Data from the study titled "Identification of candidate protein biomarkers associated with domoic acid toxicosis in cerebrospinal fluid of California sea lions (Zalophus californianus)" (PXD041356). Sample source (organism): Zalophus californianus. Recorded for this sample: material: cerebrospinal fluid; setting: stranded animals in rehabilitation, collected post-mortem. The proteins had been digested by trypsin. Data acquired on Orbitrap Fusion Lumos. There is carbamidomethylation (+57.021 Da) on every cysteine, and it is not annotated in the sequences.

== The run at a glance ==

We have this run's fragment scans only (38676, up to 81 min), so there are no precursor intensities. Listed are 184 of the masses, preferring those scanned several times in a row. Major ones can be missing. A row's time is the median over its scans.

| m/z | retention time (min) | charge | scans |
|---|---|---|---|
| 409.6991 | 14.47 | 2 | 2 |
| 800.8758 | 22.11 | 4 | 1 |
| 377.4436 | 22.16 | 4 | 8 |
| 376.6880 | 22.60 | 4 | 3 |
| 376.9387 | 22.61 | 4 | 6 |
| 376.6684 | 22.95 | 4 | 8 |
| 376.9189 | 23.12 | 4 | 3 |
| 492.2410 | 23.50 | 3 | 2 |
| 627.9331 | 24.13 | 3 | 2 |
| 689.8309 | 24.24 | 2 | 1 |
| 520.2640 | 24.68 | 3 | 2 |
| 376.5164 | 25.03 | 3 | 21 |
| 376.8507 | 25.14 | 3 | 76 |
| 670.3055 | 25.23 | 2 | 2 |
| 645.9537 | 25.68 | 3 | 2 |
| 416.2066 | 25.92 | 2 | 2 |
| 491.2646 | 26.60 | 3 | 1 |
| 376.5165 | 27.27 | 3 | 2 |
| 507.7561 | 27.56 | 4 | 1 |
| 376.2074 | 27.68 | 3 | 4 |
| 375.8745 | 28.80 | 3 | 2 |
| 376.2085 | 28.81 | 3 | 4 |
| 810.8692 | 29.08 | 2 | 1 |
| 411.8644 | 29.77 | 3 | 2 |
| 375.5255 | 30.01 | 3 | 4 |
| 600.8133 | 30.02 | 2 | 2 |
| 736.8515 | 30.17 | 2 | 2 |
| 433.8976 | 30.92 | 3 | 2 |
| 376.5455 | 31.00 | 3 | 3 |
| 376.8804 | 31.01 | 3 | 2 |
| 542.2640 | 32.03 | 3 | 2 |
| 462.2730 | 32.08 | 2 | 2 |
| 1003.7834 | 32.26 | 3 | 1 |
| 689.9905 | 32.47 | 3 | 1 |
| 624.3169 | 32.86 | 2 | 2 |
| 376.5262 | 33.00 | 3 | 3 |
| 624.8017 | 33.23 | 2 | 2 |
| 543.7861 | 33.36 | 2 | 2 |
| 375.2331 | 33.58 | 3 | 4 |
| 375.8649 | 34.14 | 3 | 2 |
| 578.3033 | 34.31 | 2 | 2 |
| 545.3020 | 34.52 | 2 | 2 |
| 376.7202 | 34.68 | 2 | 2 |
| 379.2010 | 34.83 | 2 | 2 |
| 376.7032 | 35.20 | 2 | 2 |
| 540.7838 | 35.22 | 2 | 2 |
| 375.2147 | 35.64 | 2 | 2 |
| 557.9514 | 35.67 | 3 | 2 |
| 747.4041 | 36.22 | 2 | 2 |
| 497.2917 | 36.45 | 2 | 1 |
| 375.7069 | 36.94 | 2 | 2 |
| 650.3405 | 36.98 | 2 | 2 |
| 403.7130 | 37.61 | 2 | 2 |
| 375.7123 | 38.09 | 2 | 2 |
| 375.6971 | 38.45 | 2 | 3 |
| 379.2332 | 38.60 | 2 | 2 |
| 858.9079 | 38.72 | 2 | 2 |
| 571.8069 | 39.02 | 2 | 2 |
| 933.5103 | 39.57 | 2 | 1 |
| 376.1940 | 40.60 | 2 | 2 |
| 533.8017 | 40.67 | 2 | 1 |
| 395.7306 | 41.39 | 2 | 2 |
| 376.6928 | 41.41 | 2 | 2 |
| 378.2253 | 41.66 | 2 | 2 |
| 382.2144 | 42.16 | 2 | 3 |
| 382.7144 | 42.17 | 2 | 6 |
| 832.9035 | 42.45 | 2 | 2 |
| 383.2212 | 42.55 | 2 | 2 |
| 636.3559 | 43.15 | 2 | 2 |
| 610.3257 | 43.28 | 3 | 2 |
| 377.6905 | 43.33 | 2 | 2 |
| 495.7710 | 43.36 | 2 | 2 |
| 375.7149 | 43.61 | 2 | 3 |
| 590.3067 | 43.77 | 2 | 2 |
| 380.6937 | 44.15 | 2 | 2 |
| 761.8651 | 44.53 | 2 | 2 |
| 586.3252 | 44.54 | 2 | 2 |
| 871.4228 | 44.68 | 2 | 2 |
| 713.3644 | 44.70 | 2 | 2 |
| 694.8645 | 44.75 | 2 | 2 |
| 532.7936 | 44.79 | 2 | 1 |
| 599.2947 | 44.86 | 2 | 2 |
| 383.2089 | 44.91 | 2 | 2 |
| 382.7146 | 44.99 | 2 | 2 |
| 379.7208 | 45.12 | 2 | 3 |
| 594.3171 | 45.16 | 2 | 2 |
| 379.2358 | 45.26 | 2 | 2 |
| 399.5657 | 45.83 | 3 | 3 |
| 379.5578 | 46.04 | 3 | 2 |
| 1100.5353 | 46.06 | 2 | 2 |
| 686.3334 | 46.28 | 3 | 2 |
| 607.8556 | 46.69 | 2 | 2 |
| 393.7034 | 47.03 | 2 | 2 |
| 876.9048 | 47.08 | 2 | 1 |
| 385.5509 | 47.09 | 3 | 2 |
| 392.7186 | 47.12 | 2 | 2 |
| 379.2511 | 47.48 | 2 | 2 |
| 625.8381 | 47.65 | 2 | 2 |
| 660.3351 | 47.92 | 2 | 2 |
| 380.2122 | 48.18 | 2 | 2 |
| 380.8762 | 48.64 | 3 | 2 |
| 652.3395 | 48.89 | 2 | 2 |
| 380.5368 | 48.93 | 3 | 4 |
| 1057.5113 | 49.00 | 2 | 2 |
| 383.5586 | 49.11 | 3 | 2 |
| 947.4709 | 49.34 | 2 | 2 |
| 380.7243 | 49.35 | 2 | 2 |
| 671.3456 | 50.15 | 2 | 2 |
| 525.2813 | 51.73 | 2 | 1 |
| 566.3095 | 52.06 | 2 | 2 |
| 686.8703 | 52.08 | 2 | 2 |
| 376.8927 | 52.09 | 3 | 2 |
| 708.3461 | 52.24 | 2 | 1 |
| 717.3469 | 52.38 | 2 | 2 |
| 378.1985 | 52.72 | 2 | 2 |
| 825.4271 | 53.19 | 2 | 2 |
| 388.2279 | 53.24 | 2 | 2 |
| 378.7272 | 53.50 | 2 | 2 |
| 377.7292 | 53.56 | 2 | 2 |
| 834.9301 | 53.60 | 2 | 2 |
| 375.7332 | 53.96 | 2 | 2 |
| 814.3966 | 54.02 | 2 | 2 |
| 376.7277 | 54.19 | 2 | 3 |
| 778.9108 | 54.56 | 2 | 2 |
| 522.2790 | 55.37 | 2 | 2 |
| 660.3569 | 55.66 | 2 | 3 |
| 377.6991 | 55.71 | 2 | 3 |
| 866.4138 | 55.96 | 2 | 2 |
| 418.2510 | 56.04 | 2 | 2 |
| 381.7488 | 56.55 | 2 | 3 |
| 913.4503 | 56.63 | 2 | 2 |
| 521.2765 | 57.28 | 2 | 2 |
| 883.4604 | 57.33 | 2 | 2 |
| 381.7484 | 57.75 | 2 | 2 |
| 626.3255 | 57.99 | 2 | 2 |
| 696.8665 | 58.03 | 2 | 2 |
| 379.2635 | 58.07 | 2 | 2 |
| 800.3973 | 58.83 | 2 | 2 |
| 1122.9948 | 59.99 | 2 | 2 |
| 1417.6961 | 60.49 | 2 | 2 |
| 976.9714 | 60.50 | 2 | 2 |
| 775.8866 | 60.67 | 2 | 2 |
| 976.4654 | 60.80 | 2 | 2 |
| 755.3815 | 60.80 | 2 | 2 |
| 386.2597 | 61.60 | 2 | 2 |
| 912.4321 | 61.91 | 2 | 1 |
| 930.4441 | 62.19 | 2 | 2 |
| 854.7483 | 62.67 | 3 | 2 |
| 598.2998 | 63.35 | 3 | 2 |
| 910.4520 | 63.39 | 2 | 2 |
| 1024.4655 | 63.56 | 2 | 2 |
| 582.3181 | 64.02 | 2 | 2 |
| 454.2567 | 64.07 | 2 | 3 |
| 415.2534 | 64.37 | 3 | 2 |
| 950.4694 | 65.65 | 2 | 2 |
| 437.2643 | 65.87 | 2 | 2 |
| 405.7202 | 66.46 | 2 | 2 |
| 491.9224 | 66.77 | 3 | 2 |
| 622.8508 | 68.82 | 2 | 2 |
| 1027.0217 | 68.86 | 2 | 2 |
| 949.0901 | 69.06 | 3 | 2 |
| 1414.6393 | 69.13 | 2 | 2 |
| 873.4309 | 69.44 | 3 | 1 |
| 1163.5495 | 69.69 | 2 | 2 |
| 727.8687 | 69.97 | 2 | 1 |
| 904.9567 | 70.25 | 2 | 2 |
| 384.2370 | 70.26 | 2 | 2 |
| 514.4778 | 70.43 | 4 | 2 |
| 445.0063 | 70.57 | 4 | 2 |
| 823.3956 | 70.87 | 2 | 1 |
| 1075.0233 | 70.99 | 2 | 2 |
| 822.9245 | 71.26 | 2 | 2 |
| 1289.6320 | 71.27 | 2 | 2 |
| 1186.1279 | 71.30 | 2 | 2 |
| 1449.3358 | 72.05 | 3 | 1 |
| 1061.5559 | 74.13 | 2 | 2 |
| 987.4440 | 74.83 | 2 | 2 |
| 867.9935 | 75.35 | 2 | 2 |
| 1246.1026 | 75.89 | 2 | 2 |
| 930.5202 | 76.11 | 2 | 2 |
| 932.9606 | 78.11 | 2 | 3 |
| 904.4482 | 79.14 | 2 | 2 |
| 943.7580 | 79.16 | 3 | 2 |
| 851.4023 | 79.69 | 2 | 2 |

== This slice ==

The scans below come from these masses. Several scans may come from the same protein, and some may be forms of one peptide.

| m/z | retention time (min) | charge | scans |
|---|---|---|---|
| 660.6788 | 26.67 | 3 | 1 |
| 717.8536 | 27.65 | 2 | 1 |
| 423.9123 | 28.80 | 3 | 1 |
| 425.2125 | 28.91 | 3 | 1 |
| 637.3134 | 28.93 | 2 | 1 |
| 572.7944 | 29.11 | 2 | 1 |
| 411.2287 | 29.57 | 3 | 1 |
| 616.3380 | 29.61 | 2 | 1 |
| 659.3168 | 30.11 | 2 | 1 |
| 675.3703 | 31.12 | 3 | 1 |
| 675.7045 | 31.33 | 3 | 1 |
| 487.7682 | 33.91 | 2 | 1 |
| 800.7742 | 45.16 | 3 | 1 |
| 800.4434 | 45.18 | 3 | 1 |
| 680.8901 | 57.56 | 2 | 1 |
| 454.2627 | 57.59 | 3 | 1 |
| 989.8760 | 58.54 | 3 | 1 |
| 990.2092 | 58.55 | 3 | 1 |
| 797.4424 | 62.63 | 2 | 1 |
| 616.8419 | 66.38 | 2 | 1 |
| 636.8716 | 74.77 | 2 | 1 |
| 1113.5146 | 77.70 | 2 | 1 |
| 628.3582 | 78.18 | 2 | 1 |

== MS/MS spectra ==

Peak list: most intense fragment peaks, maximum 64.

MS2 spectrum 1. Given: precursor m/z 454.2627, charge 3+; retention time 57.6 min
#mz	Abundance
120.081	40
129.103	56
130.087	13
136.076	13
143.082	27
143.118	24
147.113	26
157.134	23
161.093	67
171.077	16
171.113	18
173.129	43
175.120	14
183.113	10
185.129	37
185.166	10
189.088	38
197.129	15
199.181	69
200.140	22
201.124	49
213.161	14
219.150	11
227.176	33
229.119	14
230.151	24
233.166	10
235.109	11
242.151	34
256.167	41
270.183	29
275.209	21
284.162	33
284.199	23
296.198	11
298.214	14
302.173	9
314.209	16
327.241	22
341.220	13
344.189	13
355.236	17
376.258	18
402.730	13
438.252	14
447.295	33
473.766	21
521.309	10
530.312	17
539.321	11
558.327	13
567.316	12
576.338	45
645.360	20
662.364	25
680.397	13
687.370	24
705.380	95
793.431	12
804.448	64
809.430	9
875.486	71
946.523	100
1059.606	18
Peak annotations: 129.103 -> y1-H2O, 130.087 -> y1-NH3, 143.082 -> int AA, 143.118 -> int AV-CO, 147.113 -> y1, 157.134 -> int LA-CO, 161.093 -> a2, 171.077 -> b2-H2O, 171.113 -> int AV, 173.129 -> int SL-CO, 183.113 -> int SL-H2O, 185.129 -> int LA, 189.088 -> b2, 199.181 -> int LL-CO, 201.124 -> int SL, 227.176 -> int LL, 229.119 -> int VE, 230.151 -> int TK, 242.151 -> int AAV, 256.167 -> int LAA, 275.209 -> y2, 284.162 -> b3-H2O, 296.198 -> int SLL-H2O, 298.214 -> int LLA, 302.173 -> b3, 314.209 -> int SLL, 344.189 -> y6-H2O(2+), 355.236 -> int LAAV, 376.258 -> y3, 402.730 -> y7(2+), 438.252 -> y8(2+), 447.295 -> y4, 473.766 -> y9(2+), 530.312 -> y10(2+), 539.321 -> b6-H2O, 558.327 -> y5-H2O, 576.338 -> y5, 687.370 -> y6-H2O, 705.380 -> y6, 804.448 -> y7, 875.486 -> y8, 946.523 -> y9, 1059.606 -> y10
Candidate: TSLLAAVEEATKK
Match probability: 0.99
Could also be: n/a
Protein: Apolipoprotein A-I (APOA1, A0A6J2BWZ3)

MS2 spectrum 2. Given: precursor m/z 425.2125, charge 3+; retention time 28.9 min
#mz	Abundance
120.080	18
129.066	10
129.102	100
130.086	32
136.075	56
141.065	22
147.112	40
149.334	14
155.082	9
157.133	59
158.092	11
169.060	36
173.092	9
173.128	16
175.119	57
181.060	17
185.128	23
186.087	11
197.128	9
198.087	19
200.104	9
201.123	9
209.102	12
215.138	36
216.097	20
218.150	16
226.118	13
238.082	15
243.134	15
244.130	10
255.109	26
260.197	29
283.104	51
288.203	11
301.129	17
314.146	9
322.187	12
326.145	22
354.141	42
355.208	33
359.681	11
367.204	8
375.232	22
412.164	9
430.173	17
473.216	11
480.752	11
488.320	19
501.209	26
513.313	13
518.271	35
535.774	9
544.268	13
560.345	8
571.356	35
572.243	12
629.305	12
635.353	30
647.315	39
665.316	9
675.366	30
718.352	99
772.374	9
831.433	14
Peak annotations: 129.102 -> y1-H2O, 130.086 -> y1-NH3, 136.075 -> immonium Y, 147.112 -> y1, 169.060 -> b2-H2O, 186.087 -> int GGA, 200.104 -> int GAA, 201.123 -> y2-NH3, 216.097 -> a3, 218.150 -> y2, 283.104 -> b4-H2O, 354.141 -> b5-H2O, 355.208 -> y3, 359.681 -> y6(2+), 412.164 -> int EYH-H2O, 430.173 -> int EYH, 501.209 -> int AEYH, 518.271 -> y4, 629.305 -> y5-H2O, 647.315 -> y5, 718.352 -> y6, 831.433 -> y7
Candidate: EGGGAALAEYHAK
Match probability: 0.99
Could also be: n/a
Protein: Apolipoprotein A-I (APOA1, A0A6J2BWZ3)

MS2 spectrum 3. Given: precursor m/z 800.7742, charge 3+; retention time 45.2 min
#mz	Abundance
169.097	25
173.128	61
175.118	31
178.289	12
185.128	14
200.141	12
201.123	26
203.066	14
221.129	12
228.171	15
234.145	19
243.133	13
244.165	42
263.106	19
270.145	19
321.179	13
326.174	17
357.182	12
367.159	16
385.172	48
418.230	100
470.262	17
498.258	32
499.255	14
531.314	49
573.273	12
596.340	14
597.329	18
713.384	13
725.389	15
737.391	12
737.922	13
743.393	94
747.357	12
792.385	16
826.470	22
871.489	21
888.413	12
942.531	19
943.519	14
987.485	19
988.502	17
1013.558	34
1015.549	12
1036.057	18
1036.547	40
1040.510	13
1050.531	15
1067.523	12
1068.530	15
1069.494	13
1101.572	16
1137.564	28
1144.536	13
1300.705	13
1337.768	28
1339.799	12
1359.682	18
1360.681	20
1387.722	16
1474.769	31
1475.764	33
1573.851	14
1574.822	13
Peak annotations: 169.097 -> int PA, 173.128 -> a2, 185.128 -> int IA, 200.141 -> int AK, 201.123 -> b2, 228.171 -> int VK, 234.145 -> y2, 270.145 -> int PAT, 321.179 -> y3, 385.172 -> int PATD, 418.230 -> y4, 498.258 -> int PATDI, 531.314 -> y5, 597.329 -> int PATDIV, 713.384 -> b7, 725.389 -> y7-H2O, 743.393 -> y7, 826.470 -> b8, 871.489 -> y8, 942.531 -> y9, 1013.558 -> y10, 1036.057 -> y21(2+), 1300.705 -> y13, 1387.722 -> y14, 1474.769 -> y15, 1475.764 -> y15 iso1, 1573.851 -> y16
Candidate: TVKPATDIVSSSSIAAKPDIPSSK with an M+1 precursor
Match probability: 0.99
Could also be: n/a
Protein: Protein piccolo (PCLO, A0A6P9FBJ6)

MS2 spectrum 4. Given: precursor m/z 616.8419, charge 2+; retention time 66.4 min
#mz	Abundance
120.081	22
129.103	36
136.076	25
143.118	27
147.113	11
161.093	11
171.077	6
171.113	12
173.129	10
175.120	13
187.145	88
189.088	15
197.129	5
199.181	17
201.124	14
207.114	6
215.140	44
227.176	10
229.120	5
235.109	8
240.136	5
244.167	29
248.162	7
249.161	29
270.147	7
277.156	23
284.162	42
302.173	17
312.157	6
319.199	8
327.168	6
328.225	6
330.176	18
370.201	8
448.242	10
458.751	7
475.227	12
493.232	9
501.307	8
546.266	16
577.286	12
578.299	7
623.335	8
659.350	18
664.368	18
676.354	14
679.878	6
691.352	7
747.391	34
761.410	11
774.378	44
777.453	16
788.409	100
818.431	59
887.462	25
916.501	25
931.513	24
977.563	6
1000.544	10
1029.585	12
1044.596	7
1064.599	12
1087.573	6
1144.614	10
Compared with scan 1, this peptide measures about 128.10 Da lighter. The peaks in common include that scan's b2, b3 and y1. Moved by the same mass: scan 1's y3 to 248.162 (y2 here), y4 to 319.199 (y3 here), y5 to 448.242 (y4 here), y6 to 577.286 (y5 here), y7 to 676.354 (y6 here).
Peak annotations: 129.103 -> y1-H2O, 147.113 -> y1, 161.093 -> a2, 171.077 -> b2-H2O, 189.088 -> b2, 248.162 -> y2, 284.162 -> b3-H2O, 302.173 -> b3, 319.199 -> y3, 448.242 -> y4, 577.286 -> y5, 676.354 -> y6, 747.391 -> y7, 818.431 -> y8, 931.513 -> y9, 1044.596 -> y10
Candidate: TSLLAAVEEATK
Match probability: 0.99
Could also be: n/a
Protein: Apolipoprotein A-I (APOA1, A0A6J2BWZ3)

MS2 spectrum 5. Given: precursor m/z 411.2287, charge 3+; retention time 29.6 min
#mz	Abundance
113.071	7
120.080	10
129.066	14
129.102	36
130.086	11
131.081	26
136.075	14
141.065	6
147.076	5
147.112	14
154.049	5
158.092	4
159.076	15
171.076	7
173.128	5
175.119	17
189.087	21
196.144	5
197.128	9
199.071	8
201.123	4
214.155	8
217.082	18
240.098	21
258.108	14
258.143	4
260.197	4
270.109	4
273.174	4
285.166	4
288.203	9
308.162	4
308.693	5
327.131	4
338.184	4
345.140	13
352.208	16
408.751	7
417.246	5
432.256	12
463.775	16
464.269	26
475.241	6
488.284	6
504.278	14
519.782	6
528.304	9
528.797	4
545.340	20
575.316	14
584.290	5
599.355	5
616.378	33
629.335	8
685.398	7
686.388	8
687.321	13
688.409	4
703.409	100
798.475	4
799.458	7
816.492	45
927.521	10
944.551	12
Peak annotations: 129.102 -> y1-H2O, 130.086 -> y1-NH3, 131.081 -> a2, 141.065 -> b2-H2O, 147.112 -> y1, 159.076 -> b2, 173.128 -> int LS-CO, 189.087 -> int SE-CO, 199.071 -> int SE-H2O, 201.123 -> int LS, 217.082 -> int SE, 240.098 -> int EQ-H2O, 258.108 -> int EQ, 258.143 -> y2-H2O, 270.109 -> b3-H2O, 273.174 -> y4(2+), 308.693 -> y5(2+), 327.131 -> int SEQ-H2O, 345.140 -> int SEQ, 352.208 -> y6(2+), 408.751 -> y7(2+), 432.256 -> y3, 463.775 -> y8-H2O(2+), 464.269 -> y8-NH3(2+), 545.340 -> y4, 599.355 -> y5-NH3, 616.378 -> y5, 685.398 -> y6-H2O, 686.388 -> y6-NH3, 703.409 -> y6, 798.475 -> y7-H2O, 816.492 -> y7, 927.521 -> y8-NH3, 944.551 -> y8
Candidate: ASEQLSALREK
Match probability: 0.99
Could also be: n/a
Protein: Apolipoprotein A-I (APOA1, A0A6J2BWZ3)

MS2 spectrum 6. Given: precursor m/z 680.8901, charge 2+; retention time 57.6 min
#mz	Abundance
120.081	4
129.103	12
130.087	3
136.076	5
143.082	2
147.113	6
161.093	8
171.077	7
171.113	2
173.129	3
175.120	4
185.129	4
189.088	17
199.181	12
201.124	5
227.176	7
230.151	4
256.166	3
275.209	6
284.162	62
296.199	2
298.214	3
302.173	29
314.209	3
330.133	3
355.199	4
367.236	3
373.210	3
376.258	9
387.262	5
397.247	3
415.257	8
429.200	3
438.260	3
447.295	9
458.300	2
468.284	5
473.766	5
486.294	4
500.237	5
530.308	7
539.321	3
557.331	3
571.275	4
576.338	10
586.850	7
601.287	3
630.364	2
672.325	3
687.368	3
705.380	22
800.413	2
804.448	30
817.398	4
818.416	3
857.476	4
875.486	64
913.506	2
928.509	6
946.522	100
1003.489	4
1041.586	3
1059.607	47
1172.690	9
The same neutral mass as scan 1, at another charge and at about the same time. The peaks in common include scan 1's y5, y6, y7, y8, y9, y9(2+), y10 and y10(2+).
Peak annotations: 129.103 -> y1-H2O, 130.087 -> y1-NH3, 143.082 -> int AA, 147.113 -> y1, 161.093 -> a2, 171.077 -> b2-H2O, 171.113 -> int AV, 173.129 -> int SL-CO, 185.129 -> int LA, 189.088 -> b2, 199.181 -> int LL-CO, 201.124 -> int SL, 227.176 -> int LL, 230.151 -> int TK, 256.166 -> int LAA, 275.209 -> y2, 284.162 -> b3-H2O, 296.199 -> int SLL-H2O, 298.214 -> int LLA, 302.173 -> b3, 314.209 -> int SLL, 330.133 -> int EEA, 376.258 -> y3, 387.262 -> a4, 397.247 -> b4-H2O, 415.257 -> b4, 429.200 -> int AVEE, 447.295 -> y4, 458.300 -> a5, 468.284 -> b5-H2O, 473.766 -> y9(2+), 486.294 -> b5, 530.308 -> y10(2+), 539.321 -> b6-H2O, 557.331 -> b6, 576.338 -> y5, 586.850 -> y11(2+), 630.364 -> y12(2+), 687.368 -> y6-H2O, 705.380 -> y6, 804.448 -> y7, 857.476 -> y8-H2O, 875.486 -> y8, 928.509 -> y9-H2O, 946.522 -> y9, 1059.607 -> y10, 1172.690 -> y11
Candidate: TSLLAAVEEATKK
Match probability: 0.99
Could also be: n/a
Protein: Apolipoprotein A-I (APOA1, A0A6J2BWZ3)

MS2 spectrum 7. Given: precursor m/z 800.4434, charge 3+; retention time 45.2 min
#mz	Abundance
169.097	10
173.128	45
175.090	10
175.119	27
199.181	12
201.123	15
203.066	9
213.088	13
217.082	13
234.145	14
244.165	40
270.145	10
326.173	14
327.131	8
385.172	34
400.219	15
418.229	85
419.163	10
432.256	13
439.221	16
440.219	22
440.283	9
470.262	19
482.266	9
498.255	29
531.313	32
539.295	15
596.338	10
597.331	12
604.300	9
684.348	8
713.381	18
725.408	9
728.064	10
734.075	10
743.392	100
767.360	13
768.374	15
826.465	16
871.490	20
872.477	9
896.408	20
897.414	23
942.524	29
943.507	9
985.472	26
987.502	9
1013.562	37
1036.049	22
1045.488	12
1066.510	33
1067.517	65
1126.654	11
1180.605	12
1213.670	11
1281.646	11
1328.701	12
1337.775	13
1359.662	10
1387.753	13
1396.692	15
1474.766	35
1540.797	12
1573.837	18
Peak annotations: 169.097 -> int PA, 173.128 -> a2, 201.123 -> b2, 213.088 -> int PD, 217.082 -> int TD, 234.145 -> y2, 270.145 -> int PAT, 326.173 -> int PDI, 385.172 -> int PATD, 400.219 -> y4-H2O, 418.229 -> y4, 498.255 -> int PATDI, 531.313 -> y5, 713.381 -> b7, 743.392 -> y7, 826.465 -> b8, 871.490 -> y8, 942.524 -> y9, 1013.562 -> y10, 1036.049 -> y21(2+), 1126.654 -> y11, 1213.670 -> y12, 1387.753 -> y14, 1474.766 -> y15, 1573.837 -> y16
Candidate: TVKPATDIVSSSSIAAKPDIPSSK
Match probability: 0.99
Could also be: n/a
Protein: Protein piccolo (PCLO, A0A6P9FBJ6)

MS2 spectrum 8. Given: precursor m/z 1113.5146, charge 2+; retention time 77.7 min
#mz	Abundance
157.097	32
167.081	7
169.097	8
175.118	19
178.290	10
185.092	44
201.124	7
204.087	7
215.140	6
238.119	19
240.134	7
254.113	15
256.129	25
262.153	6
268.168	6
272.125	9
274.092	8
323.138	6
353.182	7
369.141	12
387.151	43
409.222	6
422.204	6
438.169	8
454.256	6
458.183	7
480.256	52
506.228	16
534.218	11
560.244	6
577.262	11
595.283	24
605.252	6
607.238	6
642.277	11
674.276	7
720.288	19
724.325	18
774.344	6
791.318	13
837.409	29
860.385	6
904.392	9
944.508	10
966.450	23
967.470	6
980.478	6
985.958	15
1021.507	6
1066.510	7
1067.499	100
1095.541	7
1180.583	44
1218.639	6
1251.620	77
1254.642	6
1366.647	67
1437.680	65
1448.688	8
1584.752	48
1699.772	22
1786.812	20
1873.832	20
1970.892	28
Peak annotations: 157.097 -> a2, 167.081 -> b2-H2O, 169.097 -> int PA, 175.118 -> y1, 185.092 -> b2, 215.140 -> int IT, 238.119 -> b3-H2O, 254.113 -> int PSS-H2O, 256.129 -> b3, 262.153 -> y2, 272.125 -> int PSS, 353.182 -> b4, 387.151 -> int PSSD, 409.222 -> y3, 422.204 -> b5-H2O, 480.256 -> y4, 534.218 -> int PSSDF, 595.283 -> y5, 605.252 -> int PSSDFA, 642.277 -> b7, 724.325 -> y6, 837.409 -> y7, 860.385 -> b9, 966.450 -> y8, 985.958 -> y18(2+), 1067.499 -> y9, 1180.583 -> y10, 1251.620 -> y11, 1366.647 -> y12, 1437.680 -> y13, 1584.752 -> y14, 1699.772 -> y15, 1786.812 -> y16, 1873.832 -> y17, 1970.892 -> y18
Candidate: SPAPSSDFADAITELEDAFSR
Match probability: 0.99
Could also be: n/a
Protein: LOW QUALITY PROTEIN: IQ motif and SEC7 domain-containing protein 1 (IQSEC1, A0A6J2C291)

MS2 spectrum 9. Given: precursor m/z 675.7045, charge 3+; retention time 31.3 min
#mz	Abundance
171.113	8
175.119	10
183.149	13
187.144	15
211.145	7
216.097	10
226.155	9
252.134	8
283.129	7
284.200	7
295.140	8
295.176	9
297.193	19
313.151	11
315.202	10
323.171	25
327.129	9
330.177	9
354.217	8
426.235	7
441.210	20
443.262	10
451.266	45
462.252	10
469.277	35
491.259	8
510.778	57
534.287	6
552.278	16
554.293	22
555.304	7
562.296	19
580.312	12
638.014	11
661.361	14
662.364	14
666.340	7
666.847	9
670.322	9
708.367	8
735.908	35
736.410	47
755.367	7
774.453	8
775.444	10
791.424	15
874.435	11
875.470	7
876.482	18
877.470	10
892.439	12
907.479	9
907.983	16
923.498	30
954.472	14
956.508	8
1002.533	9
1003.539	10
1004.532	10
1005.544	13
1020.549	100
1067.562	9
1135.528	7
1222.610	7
Peak annotations: 183.149 -> a2, 211.145 -> b2, 252.134 -> int PGP, 295.140 -> int PSQ-H2O, 297.193 -> y3-H2O, 313.151 -> int PSQ, 315.202 -> y3, 323.171 -> int PGPA, 354.217 -> y4-H2O, 426.235 -> b4, 441.210 -> int PSQQ, 451.266 -> int PGPAK, 462.252 -> y9(2+), 469.277 -> y5, 510.778 -> y10(2+), 552.278 -> int PPTQQ, 554.293 -> b5, 580.312 -> y6-NH3, 708.367 -> b7, 735.908 -> y15(2+), 736.410 -> y15(2+) iso1, 791.424 -> y16-NH3(2+), 907.479 -> y18(2+), 907.983 -> y18(2+) iso1, 923.498 -> y9, 1002.533 -> y10-H2O, 1003.539 -> y10-H2O iso1, 1020.549 -> y10
Candidate: LPSQQPGPAKPPTQQPGPAK with an M+1 precursor
Match probability: 0.90
Could also be: n/a
Protein: Protein piccolo (PCLO, A0A6P9FBJ6)

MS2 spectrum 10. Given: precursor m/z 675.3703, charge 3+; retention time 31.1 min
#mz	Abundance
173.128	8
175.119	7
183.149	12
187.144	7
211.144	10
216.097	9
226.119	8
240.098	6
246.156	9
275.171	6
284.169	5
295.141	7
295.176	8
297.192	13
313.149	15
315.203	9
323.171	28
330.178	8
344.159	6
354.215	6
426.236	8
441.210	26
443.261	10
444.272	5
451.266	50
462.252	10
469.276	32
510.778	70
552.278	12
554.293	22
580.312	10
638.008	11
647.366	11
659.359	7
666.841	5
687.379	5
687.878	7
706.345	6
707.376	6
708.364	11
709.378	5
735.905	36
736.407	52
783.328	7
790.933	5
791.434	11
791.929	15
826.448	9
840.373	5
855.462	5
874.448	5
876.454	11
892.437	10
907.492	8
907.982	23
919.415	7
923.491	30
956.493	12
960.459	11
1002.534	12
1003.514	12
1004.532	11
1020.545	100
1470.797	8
Peak annotations: 183.149 -> a2, 211.144 -> b2, 216.097 -> int SQ, 226.119 -> int QP, 295.141 -> int PSQ-H2O, 297.192 -> y3-H2O, 313.149 -> int PSQ, 315.203 -> y3, 323.171 -> int PGPA, 344.159 -> int SQQ, 354.215 -> y4-H2O, 426.236 -> b4, 441.210 -> int PSQQ, 451.266 -> int PGPAK, 462.252 -> y9(2+), 469.276 -> y5, 510.778 -> y10(2+), 552.278 -> int PPTQQ, 554.293 -> b5, 580.312 -> y6-NH3, 687.379 -> y14(2+), 687.878 -> y14(2+) iso1, 708.364 -> b7, 735.905 -> y15(2+), 736.407 -> y15(2+) iso1, 790.933 -> y16-H2O(2+), 791.434 -> y16-NH3(2+), 791.929 -> y16-NH3(2+) iso1, 826.448 -> y8, 855.462 -> b17(2+), 876.454 -> b9, 907.492 -> y18(2+), 923.491 -> y9, 1002.534 -> y10-H2O, 1003.514 -> y10-NH3, 1020.545 -> y10, 1470.797 -> y15
Candidate: LPSQQPGPAKPPTQQPGPAK
Match probability: 0.99
Could also be: n/a
Protein: Protein piccolo (PCLO, A0A6P9FBJ6)

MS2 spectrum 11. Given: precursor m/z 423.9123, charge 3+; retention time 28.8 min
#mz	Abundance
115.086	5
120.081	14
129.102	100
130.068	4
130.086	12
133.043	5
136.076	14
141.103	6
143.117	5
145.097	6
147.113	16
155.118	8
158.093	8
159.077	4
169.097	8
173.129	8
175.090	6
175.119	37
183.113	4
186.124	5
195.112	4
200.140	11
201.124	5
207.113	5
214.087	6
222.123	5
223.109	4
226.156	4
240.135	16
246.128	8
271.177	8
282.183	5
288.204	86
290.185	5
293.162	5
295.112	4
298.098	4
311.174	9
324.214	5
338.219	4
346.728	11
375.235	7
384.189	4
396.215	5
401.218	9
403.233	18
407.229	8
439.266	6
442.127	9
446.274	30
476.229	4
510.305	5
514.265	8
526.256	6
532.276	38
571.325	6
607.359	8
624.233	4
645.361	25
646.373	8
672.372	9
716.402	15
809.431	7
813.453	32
Peak annotations: 141.103 -> int PA-CO, 158.093 -> y1-NH3, 169.097 -> int PA, 175.119 -> y1, 200.140 -> int KA, 226.156 -> int KP, 240.135 -> b2-H2O, 271.177 -> y2-NH3, 282.183 -> int PAL, 288.204 -> y2, 311.174 -> b3-H2O, 403.233 -> y3, 407.229 -> y7(2+), 439.266 -> b4-H2O, 514.265 -> y4-H2O, 526.256 -> int PALED, 532.276 -> y4, 607.359 -> b6-H2O, 645.361 -> y5, 716.402 -> y6, 813.453 -> y7
Candidate: EKAKPALEDLR
Match probability: 0.99
Could also be: n/a
Protein: Apolipoprotein A-I (APOA1, A0A6J2BWZ3)

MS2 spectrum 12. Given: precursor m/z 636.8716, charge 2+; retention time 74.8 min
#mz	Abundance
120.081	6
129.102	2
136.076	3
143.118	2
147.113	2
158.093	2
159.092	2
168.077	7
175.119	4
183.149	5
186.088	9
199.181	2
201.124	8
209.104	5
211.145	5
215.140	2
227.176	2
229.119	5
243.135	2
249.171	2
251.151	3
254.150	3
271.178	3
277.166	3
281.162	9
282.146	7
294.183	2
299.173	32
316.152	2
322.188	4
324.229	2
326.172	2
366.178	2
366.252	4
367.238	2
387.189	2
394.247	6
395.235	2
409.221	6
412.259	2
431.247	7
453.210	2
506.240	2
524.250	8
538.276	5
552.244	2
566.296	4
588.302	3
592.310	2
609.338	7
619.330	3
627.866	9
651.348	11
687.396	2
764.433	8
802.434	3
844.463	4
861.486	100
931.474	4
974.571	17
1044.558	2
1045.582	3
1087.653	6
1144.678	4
Peak annotations: 120.081 -> immonium F, 158.093 -> a2, 168.077 -> b2-H2O, 175.119 -> y1, 183.149 -> int LP-CO, 186.088 -> b2, 199.181 -> int LL-CO, 211.145 -> int LP, 215.140 -> int LE-CO, 227.176 -> int LL, 243.135 -> int LE, 271.178 -> a3, 281.162 -> b3-H2O, 282.146 -> b3-NH3, 299.173 -> b3, 322.188 -> y2, 324.229 -> int LLP, 394.247 -> b4-H2O, 409.221 -> y3, 412.259 -> b4, 431.247 -> y7(2+), 627.866 -> p-H2O(2+), 651.348 -> y5, 764.433 -> y6, 844.463 -> y7-NH3, 861.486 -> y7, 974.571 -> y8, 1087.653 -> y9, 1144.678 -> y10
Candidate: QGLLPLLESFR
Match probability: 0.99
Could also be: n/a
Protein: Apolipoprotein A-I (APOA1, A0A6J2BWZ3)

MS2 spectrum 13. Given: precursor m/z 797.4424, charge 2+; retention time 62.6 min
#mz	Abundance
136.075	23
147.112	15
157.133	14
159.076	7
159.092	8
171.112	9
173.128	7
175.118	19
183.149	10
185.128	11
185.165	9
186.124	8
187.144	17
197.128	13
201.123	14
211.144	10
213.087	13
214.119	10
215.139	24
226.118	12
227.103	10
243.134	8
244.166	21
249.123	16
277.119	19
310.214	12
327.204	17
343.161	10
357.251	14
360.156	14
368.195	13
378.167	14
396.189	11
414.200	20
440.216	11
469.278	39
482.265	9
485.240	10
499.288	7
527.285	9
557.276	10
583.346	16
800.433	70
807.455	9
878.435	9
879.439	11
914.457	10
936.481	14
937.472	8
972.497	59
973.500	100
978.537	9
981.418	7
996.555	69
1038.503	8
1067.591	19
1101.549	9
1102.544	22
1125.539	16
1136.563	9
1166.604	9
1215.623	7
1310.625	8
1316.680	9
Peak annotations: 147.112 -> y1, 157.133 -> a2, 185.128 -> b2, 244.166 -> y2, 343.161 -> int LGGD, 396.189 -> b5-H2O, 414.200 -> b5, 469.278 -> y4, 499.288 -> a6, 527.285 -> b6, 557.276 -> int PSFPQ, 800.433 -> y7, 978.537 -> b11, 996.555 -> y9, 1067.591 -> y10
Candidate: ALGGDLAPVPSFPQPK
Match probability: 0.90
Could also be: n/a
Protein: Protein piccolo (PCLO, A0A6P9FBJ6)

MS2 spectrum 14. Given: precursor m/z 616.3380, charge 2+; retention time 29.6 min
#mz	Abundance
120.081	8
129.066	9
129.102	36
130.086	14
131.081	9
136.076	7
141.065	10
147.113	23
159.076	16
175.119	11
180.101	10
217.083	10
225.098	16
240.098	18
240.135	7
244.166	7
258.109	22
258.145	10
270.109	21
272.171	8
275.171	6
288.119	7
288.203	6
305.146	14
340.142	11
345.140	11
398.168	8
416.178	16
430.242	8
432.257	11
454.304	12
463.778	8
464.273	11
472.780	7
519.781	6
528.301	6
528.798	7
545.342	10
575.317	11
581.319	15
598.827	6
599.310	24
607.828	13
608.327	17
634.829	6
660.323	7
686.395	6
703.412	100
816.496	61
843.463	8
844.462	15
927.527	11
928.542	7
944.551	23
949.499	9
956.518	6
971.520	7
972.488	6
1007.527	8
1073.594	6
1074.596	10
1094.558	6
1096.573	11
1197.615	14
Same neutral mass as scan 5, at another charge and at about the same time. Shared peaks include that scan's b2, y1, y3, y4, y6, y7 and y8.
Peak annotations: 129.102 -> y1-H2O, 130.086 -> y1-NH3, 131.081 -> a2, 141.065 -> b2-H2O, 147.113 -> y1, 159.076 -> b2, 217.083 -> int SE, 240.098 -> int EQ-H2O, 258.109 -> int EQ, 258.145 -> y2-H2O, 270.109 -> b3-H2O, 288.119 -> b3, 345.140 -> int SEQ, 398.168 -> b4-H2O, 416.178 -> b4, 432.257 -> y3, 463.778 -> y8-H2O(2+), 464.273 -> y8-NH3(2+), 472.780 -> y8(2+), 528.301 -> y9-H2O(2+), 528.798 -> y9-H2O(2+) iso1, 545.342 -> y4, 607.828 -> p-NH3(2+), 608.327 -> p-NH3(2+) iso1, 703.412 -> y6, 816.496 -> y7, 927.527 -> y8-NH3, 944.551 -> y8, 956.518 -> b9, 1073.594 -> y9
Candidate: ASEQLSALREK
Match probability: 0.99
Could also be: n/a
Protein: Apolipoprotein A-I (APOA1, A0A6J2BWZ3)

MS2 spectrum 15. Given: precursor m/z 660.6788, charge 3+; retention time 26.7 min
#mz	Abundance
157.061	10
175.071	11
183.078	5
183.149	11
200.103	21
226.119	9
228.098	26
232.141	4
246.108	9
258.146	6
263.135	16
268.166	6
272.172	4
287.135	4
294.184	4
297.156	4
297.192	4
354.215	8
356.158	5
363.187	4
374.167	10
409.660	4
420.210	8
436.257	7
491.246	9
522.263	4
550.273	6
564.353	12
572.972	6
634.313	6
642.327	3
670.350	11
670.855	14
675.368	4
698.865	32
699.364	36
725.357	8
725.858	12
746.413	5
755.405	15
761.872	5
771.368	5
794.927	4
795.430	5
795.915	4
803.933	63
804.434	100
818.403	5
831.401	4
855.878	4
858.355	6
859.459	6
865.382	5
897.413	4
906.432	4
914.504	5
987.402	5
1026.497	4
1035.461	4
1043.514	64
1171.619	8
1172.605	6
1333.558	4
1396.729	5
Peak annotations: 157.061 -> b2-H2O, 175.071 -> b2, 200.103 -> int AQ, 226.119 -> int QP, 228.098 -> b3-H2O, 246.108 -> b3, 258.146 -> y2-H2O, 268.166 -> int PLG, 287.135 -> int SAQ, 297.156 -> int AQP, 297.192 -> int PAK, 354.215 -> int KPQ, 356.158 -> b4-H2O, 363.187 -> y3, 374.167 -> b4, 420.210 -> y4, 436.257 -> int PLGPA, 491.246 -> y5, 522.263 -> y10(2+), 564.353 -> int PLGPAK, 670.350 -> y13(2+), 670.855 -> y13(2+) iso1, 698.865 -> y14(2+), 699.364 -> y14(2+) iso1, 746.413 -> y15-H2O(2+), 755.405 -> y15(2+), 794.927 -> y16-H2O(2+), 795.430 -> y16-NH3(2+), 803.933 -> y16(2+), 804.434 -> y16(2+) iso1, 818.403 -> y8, 859.459 -> y17-NH3(2+), 1026.497 -> y10-NH3, 1043.514 -> y10, 1171.619 -> y11, 1396.729 -> y14
Candidate: SSAQPLGPAKPQAQQAGSEK
Match probability: 0.99
Could also be: n/a
Protein: Protein piccolo (PCLO, A0A6P9FBJ6)

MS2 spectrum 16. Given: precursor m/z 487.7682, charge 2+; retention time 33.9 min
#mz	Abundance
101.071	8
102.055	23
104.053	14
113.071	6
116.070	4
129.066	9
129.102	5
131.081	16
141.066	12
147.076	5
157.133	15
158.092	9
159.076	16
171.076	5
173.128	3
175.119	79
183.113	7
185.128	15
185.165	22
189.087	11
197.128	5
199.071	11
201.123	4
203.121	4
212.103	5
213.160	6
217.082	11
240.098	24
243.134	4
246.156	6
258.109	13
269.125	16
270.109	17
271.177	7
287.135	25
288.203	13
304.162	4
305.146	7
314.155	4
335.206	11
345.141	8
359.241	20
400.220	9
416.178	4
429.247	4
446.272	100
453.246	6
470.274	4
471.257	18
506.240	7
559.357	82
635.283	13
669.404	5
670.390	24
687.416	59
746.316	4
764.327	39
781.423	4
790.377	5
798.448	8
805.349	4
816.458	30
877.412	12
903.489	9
Against scan 14, the neutral mass is about 257.14 Da lighter. The peaks in common include scan 14's b2 and b4. Shifted by that mass: scan 14's y3 to 175.119 (y1 here), y4 to 288.203 (y2 here), y6 to 446.272 (y4 here), y7 to 559.357 (y5 here), y8 to 687.416 (y6 here).
Peak annotations: 101.071 -> immonium Q, 102.055 -> immonium E, 131.081 -> a2, 141.066 -> b2-H2O, 157.133 -> int AL-CO, 158.092 -> y1-NH3, 159.076 -> b2, 173.128 -> int LS-CO, 175.119 -> y1, 183.113 -> int LS-H2O, 185.128 -> int AL, 189.087 -> int SE-CO, 199.071 -> int SE-H2O, 201.123 -> int LS, 217.082 -> int SE, 240.098 -> int EQ-H2O, 258.109 -> int EQ, 270.109 -> b3-H2O, 271.177 -> y2-NH3, 288.203 -> y2, 335.206 -> y6-H2O(2+), 345.141 -> int SEQ, 359.241 -> y3, 400.220 -> y7-NH3(2+), 416.178 -> b4, 429.247 -> y4-NH3, 446.272 -> y4, 559.357 -> y5, 669.404 -> y6-H2O, 670.390 -> y6-NH3, 687.416 -> y6, 798.448 -> y7-H2O, 816.458 -> y7, 903.489 -> y8
Candidate: ASEQLSALR
Match probability: 0.99
Could also be: n/a
Protein: Apolipoprotein A-I (APOA1, A0A6J2BWZ3)

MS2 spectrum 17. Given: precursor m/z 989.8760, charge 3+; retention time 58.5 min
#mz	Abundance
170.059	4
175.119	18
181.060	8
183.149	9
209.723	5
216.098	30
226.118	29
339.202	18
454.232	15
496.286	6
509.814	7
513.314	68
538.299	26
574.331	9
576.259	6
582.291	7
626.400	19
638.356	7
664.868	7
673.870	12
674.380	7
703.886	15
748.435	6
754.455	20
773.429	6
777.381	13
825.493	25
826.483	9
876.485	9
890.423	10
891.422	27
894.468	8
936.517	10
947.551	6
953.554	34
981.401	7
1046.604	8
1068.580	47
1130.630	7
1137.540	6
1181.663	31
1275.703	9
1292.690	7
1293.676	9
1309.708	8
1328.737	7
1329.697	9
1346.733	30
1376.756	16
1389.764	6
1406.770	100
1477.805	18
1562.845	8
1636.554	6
Peak annotations: 175.119 -> y1, 216.098 -> b2, 226.118 -> int QP, 339.202 -> int PIQ, 454.232 -> int PQID, 496.286 -> y4-NH3, 513.314 -> y4, 538.299 -> int PPGTGK, 582.291 -> int PQIDQ, 626.400 -> y5, 703.886 -> y12(2+), 754.455 -> y6, 825.493 -> y7, 936.517 -> y8-NH3, 953.554 -> y8, 1068.580 -> y9, 1181.663 -> y10, 1292.690 -> y11-NH3, 1309.708 -> y11, 1376.756 -> y26(2+), 1406.770 -> y12, 1477.805 -> y13
Candidate: SQPPGTGKPIQGLTQAPQIDQAQLPLQR
Match probability: 0.90
Could also be: n/a
Protein: Protein piccolo (PCLO, A0A6P9FBJ6)

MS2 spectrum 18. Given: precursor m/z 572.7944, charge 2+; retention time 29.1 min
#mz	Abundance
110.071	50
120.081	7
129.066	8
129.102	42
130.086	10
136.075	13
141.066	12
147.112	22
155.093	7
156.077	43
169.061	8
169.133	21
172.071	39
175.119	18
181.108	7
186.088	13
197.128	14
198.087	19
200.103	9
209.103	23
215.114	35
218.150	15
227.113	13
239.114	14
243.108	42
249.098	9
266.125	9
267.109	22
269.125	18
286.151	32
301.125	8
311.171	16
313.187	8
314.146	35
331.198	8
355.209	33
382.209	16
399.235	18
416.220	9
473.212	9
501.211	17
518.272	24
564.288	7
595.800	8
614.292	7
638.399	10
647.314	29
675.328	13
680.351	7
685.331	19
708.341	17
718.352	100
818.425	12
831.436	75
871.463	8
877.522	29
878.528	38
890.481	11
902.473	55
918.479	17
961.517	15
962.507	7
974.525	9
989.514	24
Relative to scan 2, the neutral mass is about 129.04 Da lighter. Recurring here: scan 2's y1, y2, y3, y4, y5, y6 and y7.
Peak annotations: 110.071 -> immonium H, 129.066 -> int GA, 129.102 -> y1-H2O, 130.086 -> y1-NH3, 136.075 -> immonium Y, 147.112 -> y1, 172.071 -> b3, 181.108 -> int HA-CO, 186.088 -> int GGA, 200.103 -> int GAA, 209.103 -> int HA, 215.114 -> a4, 218.150 -> y2, 243.108 -> b4, 286.151 -> a5, 313.187 -> int GAAL, 314.146 -> b5, 355.209 -> y3, 416.220 -> y7(2+), 501.211 -> int AEYH, 518.272 -> y4, 647.314 -> y5, 718.352 -> y6, 831.436 -> y7, 902.473 -> y8
Candidate: GGGAALAEYHAK
Match probability: 0.99
Could also be: n/a
Protein: Apolipoprotein A-I (APOA1, A0A6J2BWZ3)

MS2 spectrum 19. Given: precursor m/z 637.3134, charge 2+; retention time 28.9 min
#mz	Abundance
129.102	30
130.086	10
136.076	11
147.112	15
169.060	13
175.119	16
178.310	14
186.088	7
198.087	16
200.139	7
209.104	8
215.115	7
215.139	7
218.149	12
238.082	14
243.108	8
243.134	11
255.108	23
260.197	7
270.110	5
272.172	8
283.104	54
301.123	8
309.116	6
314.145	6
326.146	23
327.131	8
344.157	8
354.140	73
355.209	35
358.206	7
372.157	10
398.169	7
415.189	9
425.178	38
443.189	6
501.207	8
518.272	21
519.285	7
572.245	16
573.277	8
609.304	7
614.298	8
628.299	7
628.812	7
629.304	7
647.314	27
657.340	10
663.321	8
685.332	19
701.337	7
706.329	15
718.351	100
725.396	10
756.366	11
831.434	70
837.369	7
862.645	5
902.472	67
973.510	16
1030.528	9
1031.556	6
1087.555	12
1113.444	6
Same neutral mass as scan 2, in a different charge state and at about the same time. The peaks in common include scan 2's y1, y2, y3, y4, y5, y6 and y7.
Peak annotations: 129.102 -> y1-H2O, 130.086 -> y1-NH3, 136.076 -> immonium Y, 147.112 -> y1, 169.060 -> b2-H2O, 186.088 -> int GGA, 200.139 -> y2-H2O, 209.104 -> int HA, 218.149 -> y2, 243.108 -> int GGGA, 283.104 -> b4-H2O, 354.140 -> b5-H2O, 355.209 -> y3, 425.178 -> b6-H2O, 443.189 -> b6, 501.207 -> int AEYH, 518.272 -> y4, 609.304 -> b8-H2O, 628.299 -> p-H2O(2+), 629.304 -> y5-H2O, 647.314 -> y5, 718.351 -> y6, 831.434 -> y7, 902.472 -> y8, 973.510 -> y9, 1030.528 -> y10, 1087.555 -> y11
Candidate: EGGGAALAEYHAK
Match probability: 0.99
Could also be: n/a
Protein: Apolipoprotein A-I (APOA1, A0A6J2BWZ3)

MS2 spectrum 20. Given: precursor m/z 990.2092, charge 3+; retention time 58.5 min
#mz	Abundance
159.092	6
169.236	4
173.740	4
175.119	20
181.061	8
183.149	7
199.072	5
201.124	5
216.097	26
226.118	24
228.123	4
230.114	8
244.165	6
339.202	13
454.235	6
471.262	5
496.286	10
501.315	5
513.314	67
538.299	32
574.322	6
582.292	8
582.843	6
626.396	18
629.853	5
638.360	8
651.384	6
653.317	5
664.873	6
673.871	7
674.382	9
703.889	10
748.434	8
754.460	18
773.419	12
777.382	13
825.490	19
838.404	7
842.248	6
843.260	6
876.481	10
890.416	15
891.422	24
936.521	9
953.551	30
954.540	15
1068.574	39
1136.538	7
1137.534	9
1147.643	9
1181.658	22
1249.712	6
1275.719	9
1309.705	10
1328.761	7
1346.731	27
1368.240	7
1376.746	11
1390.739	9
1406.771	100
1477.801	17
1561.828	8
Peak annotations: 175.119 -> y1, 199.072 -> b2-NH3, 216.097 -> b2, 226.118 -> int QP, 230.114 -> int TQ, 339.202 -> int PIQ, 496.286 -> y4-NH3, 513.314 -> y4, 538.299 -> int PPGTGK, 626.396 -> y5, 703.889 -> y12(2+), 754.460 -> y6, 825.490 -> y7, 936.521 -> y8-NH3, 953.551 -> y8, 1068.574 -> y9, 1181.658 -> y10, 1309.705 -> y11, 1368.240 -> y26-NH3(2+), 1376.746 -> y26(2+), 1406.771 -> y12, 1477.801 -> y13, 1561.828 -> b16
Candidate: SQPPGTGKPIQGLTQAPQIDQAQLPLQR with an M+1 precursor
Match probability: 0.90
Could also be: n/a
Protein: Protein piccolo (PCLO, A0A6P9FBJ6)

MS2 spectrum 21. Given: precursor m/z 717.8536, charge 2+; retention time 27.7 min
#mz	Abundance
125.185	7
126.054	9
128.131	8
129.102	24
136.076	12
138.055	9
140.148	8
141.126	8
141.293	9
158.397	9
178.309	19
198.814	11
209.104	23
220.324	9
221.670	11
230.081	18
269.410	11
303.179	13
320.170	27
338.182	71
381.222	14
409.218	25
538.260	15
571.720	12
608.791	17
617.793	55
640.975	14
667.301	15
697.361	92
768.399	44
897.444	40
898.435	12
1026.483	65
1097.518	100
Peak annotations: 209.104 -> int HA, 303.179 -> y3, 320.170 -> b3-H2O, 338.182 -> b3, 381.222 -> a4, 409.218 -> b4, 538.260 -> b5, 608.791 -> y12-H2O(2+), 617.793 -> y12(2+), 667.301 -> b6, 697.361 -> y7, 768.399 -> y8, 897.444 -> y9, 1026.483 -> y10, 1097.518 -> y11
Candidate: SLHAEEAPAPEAGR
Match probability: 0.99
Could also be: n/a
Protein: LOW QUALITY PROTEIN: IQ motif and SEC7 domain-containing protein 1 (IQSEC1, A0A6J2C291)

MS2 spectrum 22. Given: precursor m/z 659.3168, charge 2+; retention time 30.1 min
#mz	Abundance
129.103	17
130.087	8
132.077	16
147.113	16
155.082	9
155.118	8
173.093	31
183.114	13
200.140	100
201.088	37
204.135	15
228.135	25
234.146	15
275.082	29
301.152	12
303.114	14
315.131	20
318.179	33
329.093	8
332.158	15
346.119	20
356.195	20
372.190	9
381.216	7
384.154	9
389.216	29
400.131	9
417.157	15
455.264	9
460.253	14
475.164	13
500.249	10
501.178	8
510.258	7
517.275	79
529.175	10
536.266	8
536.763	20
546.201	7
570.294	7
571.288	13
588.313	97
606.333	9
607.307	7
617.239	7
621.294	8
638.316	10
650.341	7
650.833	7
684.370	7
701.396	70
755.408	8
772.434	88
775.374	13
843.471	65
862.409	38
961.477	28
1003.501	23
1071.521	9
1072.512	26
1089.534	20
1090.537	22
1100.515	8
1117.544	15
Peak annotations: 129.103 -> y1-H2O, 130.087 -> y1-NH3, 147.113 -> y1, 173.093 -> a2, 201.088 -> b2, 204.135 -> y2, 275.082 -> int NC, 301.152 -> y3-NH3, 303.114 -> int CAA, 315.131 -> b3, 318.179 -> y3, 346.119 -> int NCA, 372.190 -> y4-NH3, 389.216 -> y4, 417.157 -> int NCAA, 460.253 -> y5, 475.164 -> b4, 500.249 -> y6-NH3, 517.275 -> y6, 529.175 -> b5-NH3, 546.201 -> b5, 571.288 -> y7-NH3, 588.313 -> y7, 617.239 -> b6, 684.370 -> y8-NH3, 701.396 -> y8, 755.408 -> y9-NH3, 772.434 -> y9, 843.471 -> y10, 1003.501 -> y11, 1100.515 -> y12-NH3, 1117.544 -> y12
Candidate: AENCAALAGAANGK
Match probability: 0.99
Could also be: n/a
Protein: Tetranectin (CLEC3B, A0A6J2CFX5)
Probably co-isolated: NIQVSHQEFSK [z=2] - 228.135 -> b2, 234.146 -> y2, 356.195 -> b3, 381.216 -> y3, 455.264 -> b4, 510.258 -> y4, 638.316 -> y5, 775.374 -> y6, 862.409 -> y7, 961.477 -> y8, 1089.534 -> y9

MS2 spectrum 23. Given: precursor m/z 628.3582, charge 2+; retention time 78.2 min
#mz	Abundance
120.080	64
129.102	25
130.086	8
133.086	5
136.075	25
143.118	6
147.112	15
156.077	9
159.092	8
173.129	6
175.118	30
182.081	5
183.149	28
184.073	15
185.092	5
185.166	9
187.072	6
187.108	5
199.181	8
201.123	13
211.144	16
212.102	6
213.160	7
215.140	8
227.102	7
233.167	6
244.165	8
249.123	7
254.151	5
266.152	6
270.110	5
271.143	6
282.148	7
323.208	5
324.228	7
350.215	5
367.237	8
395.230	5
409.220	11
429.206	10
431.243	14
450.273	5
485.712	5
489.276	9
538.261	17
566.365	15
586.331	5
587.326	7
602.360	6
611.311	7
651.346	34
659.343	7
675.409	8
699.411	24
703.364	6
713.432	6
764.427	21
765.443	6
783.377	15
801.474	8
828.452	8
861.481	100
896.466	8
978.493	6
Compared with scan 12, this peptide measures about 17.03 Da lighter. Recurring here: that scan's y1, y3, y5, y6, y7 and y7(2+). Moved by the same mass: scan 12's b3 to 282.148, b4 to 395.230.
Peak annotations: 120.080 -> immonium F, 175.118 -> y1, 254.151 -> a3, 282.148 -> b3, 324.228 -> int LLP, 395.230 -> b4, 409.220 -> y3, 431.243 -> y7(2+), 538.261 -> y4, 651.346 -> y5, 764.427 -> y6, 861.481 -> y7
Candidate: [-17.0265]-QGLLPLLESFR
Match probability: 0.99
Could also be: n/a
Protein: Apolipoprotein A-I (APOA1, A0A6J2BWZ3)

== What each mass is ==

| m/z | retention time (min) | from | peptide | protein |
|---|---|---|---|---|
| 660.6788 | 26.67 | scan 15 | SSAQPLGPAKPQAQQAGSEK | PCLO |
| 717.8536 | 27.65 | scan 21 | SLHAEEAPAPEAGR | IQSEC1 |
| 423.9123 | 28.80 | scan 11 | EKAKPALEDLR | APOA1 |
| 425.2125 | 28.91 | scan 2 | EGGGAALAEYHAK | APOA1 |
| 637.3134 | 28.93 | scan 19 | EGGGAALAEYHAK | APOA1 |
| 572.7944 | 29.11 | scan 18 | GGGAALAEYHAK | APOA1 |
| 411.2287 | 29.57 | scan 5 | ASEQLSALREK | APOA1 |
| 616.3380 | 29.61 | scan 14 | ASEQLSALREK | APOA1 |
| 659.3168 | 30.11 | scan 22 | AENCAALAGAANGK | CLEC3B |
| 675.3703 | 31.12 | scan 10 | LPSQQPGPAKPPTQQPGPAK | PCLO |
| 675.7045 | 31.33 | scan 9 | LPSQQPGPAKPPTQQPGPAK with an M+1 precursor | PCLO |
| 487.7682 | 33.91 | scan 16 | ASEQLSALR | APOA1 |
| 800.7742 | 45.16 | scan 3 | TVKPATDIVSSSSIAAKPDIPSSK with an M+1 precursor | PCLO |
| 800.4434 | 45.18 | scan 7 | TVKPATDIVSSSSIAAKPDIPSSK | PCLO |
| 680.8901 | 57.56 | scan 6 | TSLLAAVEEATKK | APOA1 |
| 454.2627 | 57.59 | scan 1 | TSLLAAVEEATKK | APOA1 |
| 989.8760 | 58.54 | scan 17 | SQPPGTGKPIQGLTQAPQIDQAQLPLQR | PCLO |
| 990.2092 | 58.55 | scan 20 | SQPPGTGKPIQGLTQAPQIDQAQLPLQR with an M+1 precursor | PCLO |
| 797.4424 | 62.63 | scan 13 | ALGGDLAPVPSFPQPK | PCLO |
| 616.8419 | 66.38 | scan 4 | TSLLAAVEEATK | APOA1 |
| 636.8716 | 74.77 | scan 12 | QGLLPLLESFR | APOA1 |
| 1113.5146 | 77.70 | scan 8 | SPAPSSDFADAITELEDAFSR | IQSEC1 |
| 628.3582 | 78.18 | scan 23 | [-17.0265]-QGLLPLLESFR | APOA1 |

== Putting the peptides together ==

- Scans 1, 2, 4, 5, 6, 11, 12, 14, 16, 18, 19 and 23: 8 peptides of Apolipoprotein A-I (APOA1, A0A6J2BWZ3). These scans cover residues 206-262 of its 266 residues.
- Scans 3, 7, 9, 10, 13, 15, 17 and 20: 5 peptides of Protein piccolo (PCLO, A0A6P9FBJ6). These scans cover residues 251-278, 375-414, 629-644 and 743-766 of its 5117 residues.
- Scans 8 and 21: 2 peptides of LOW QUALITY PROTEIN: IQ motif and SEC7 domain-containing protein 1 (IQSEC1, A0A6J2C291). These scans cover residues 318-338 and 355-368 of its 1227 residues.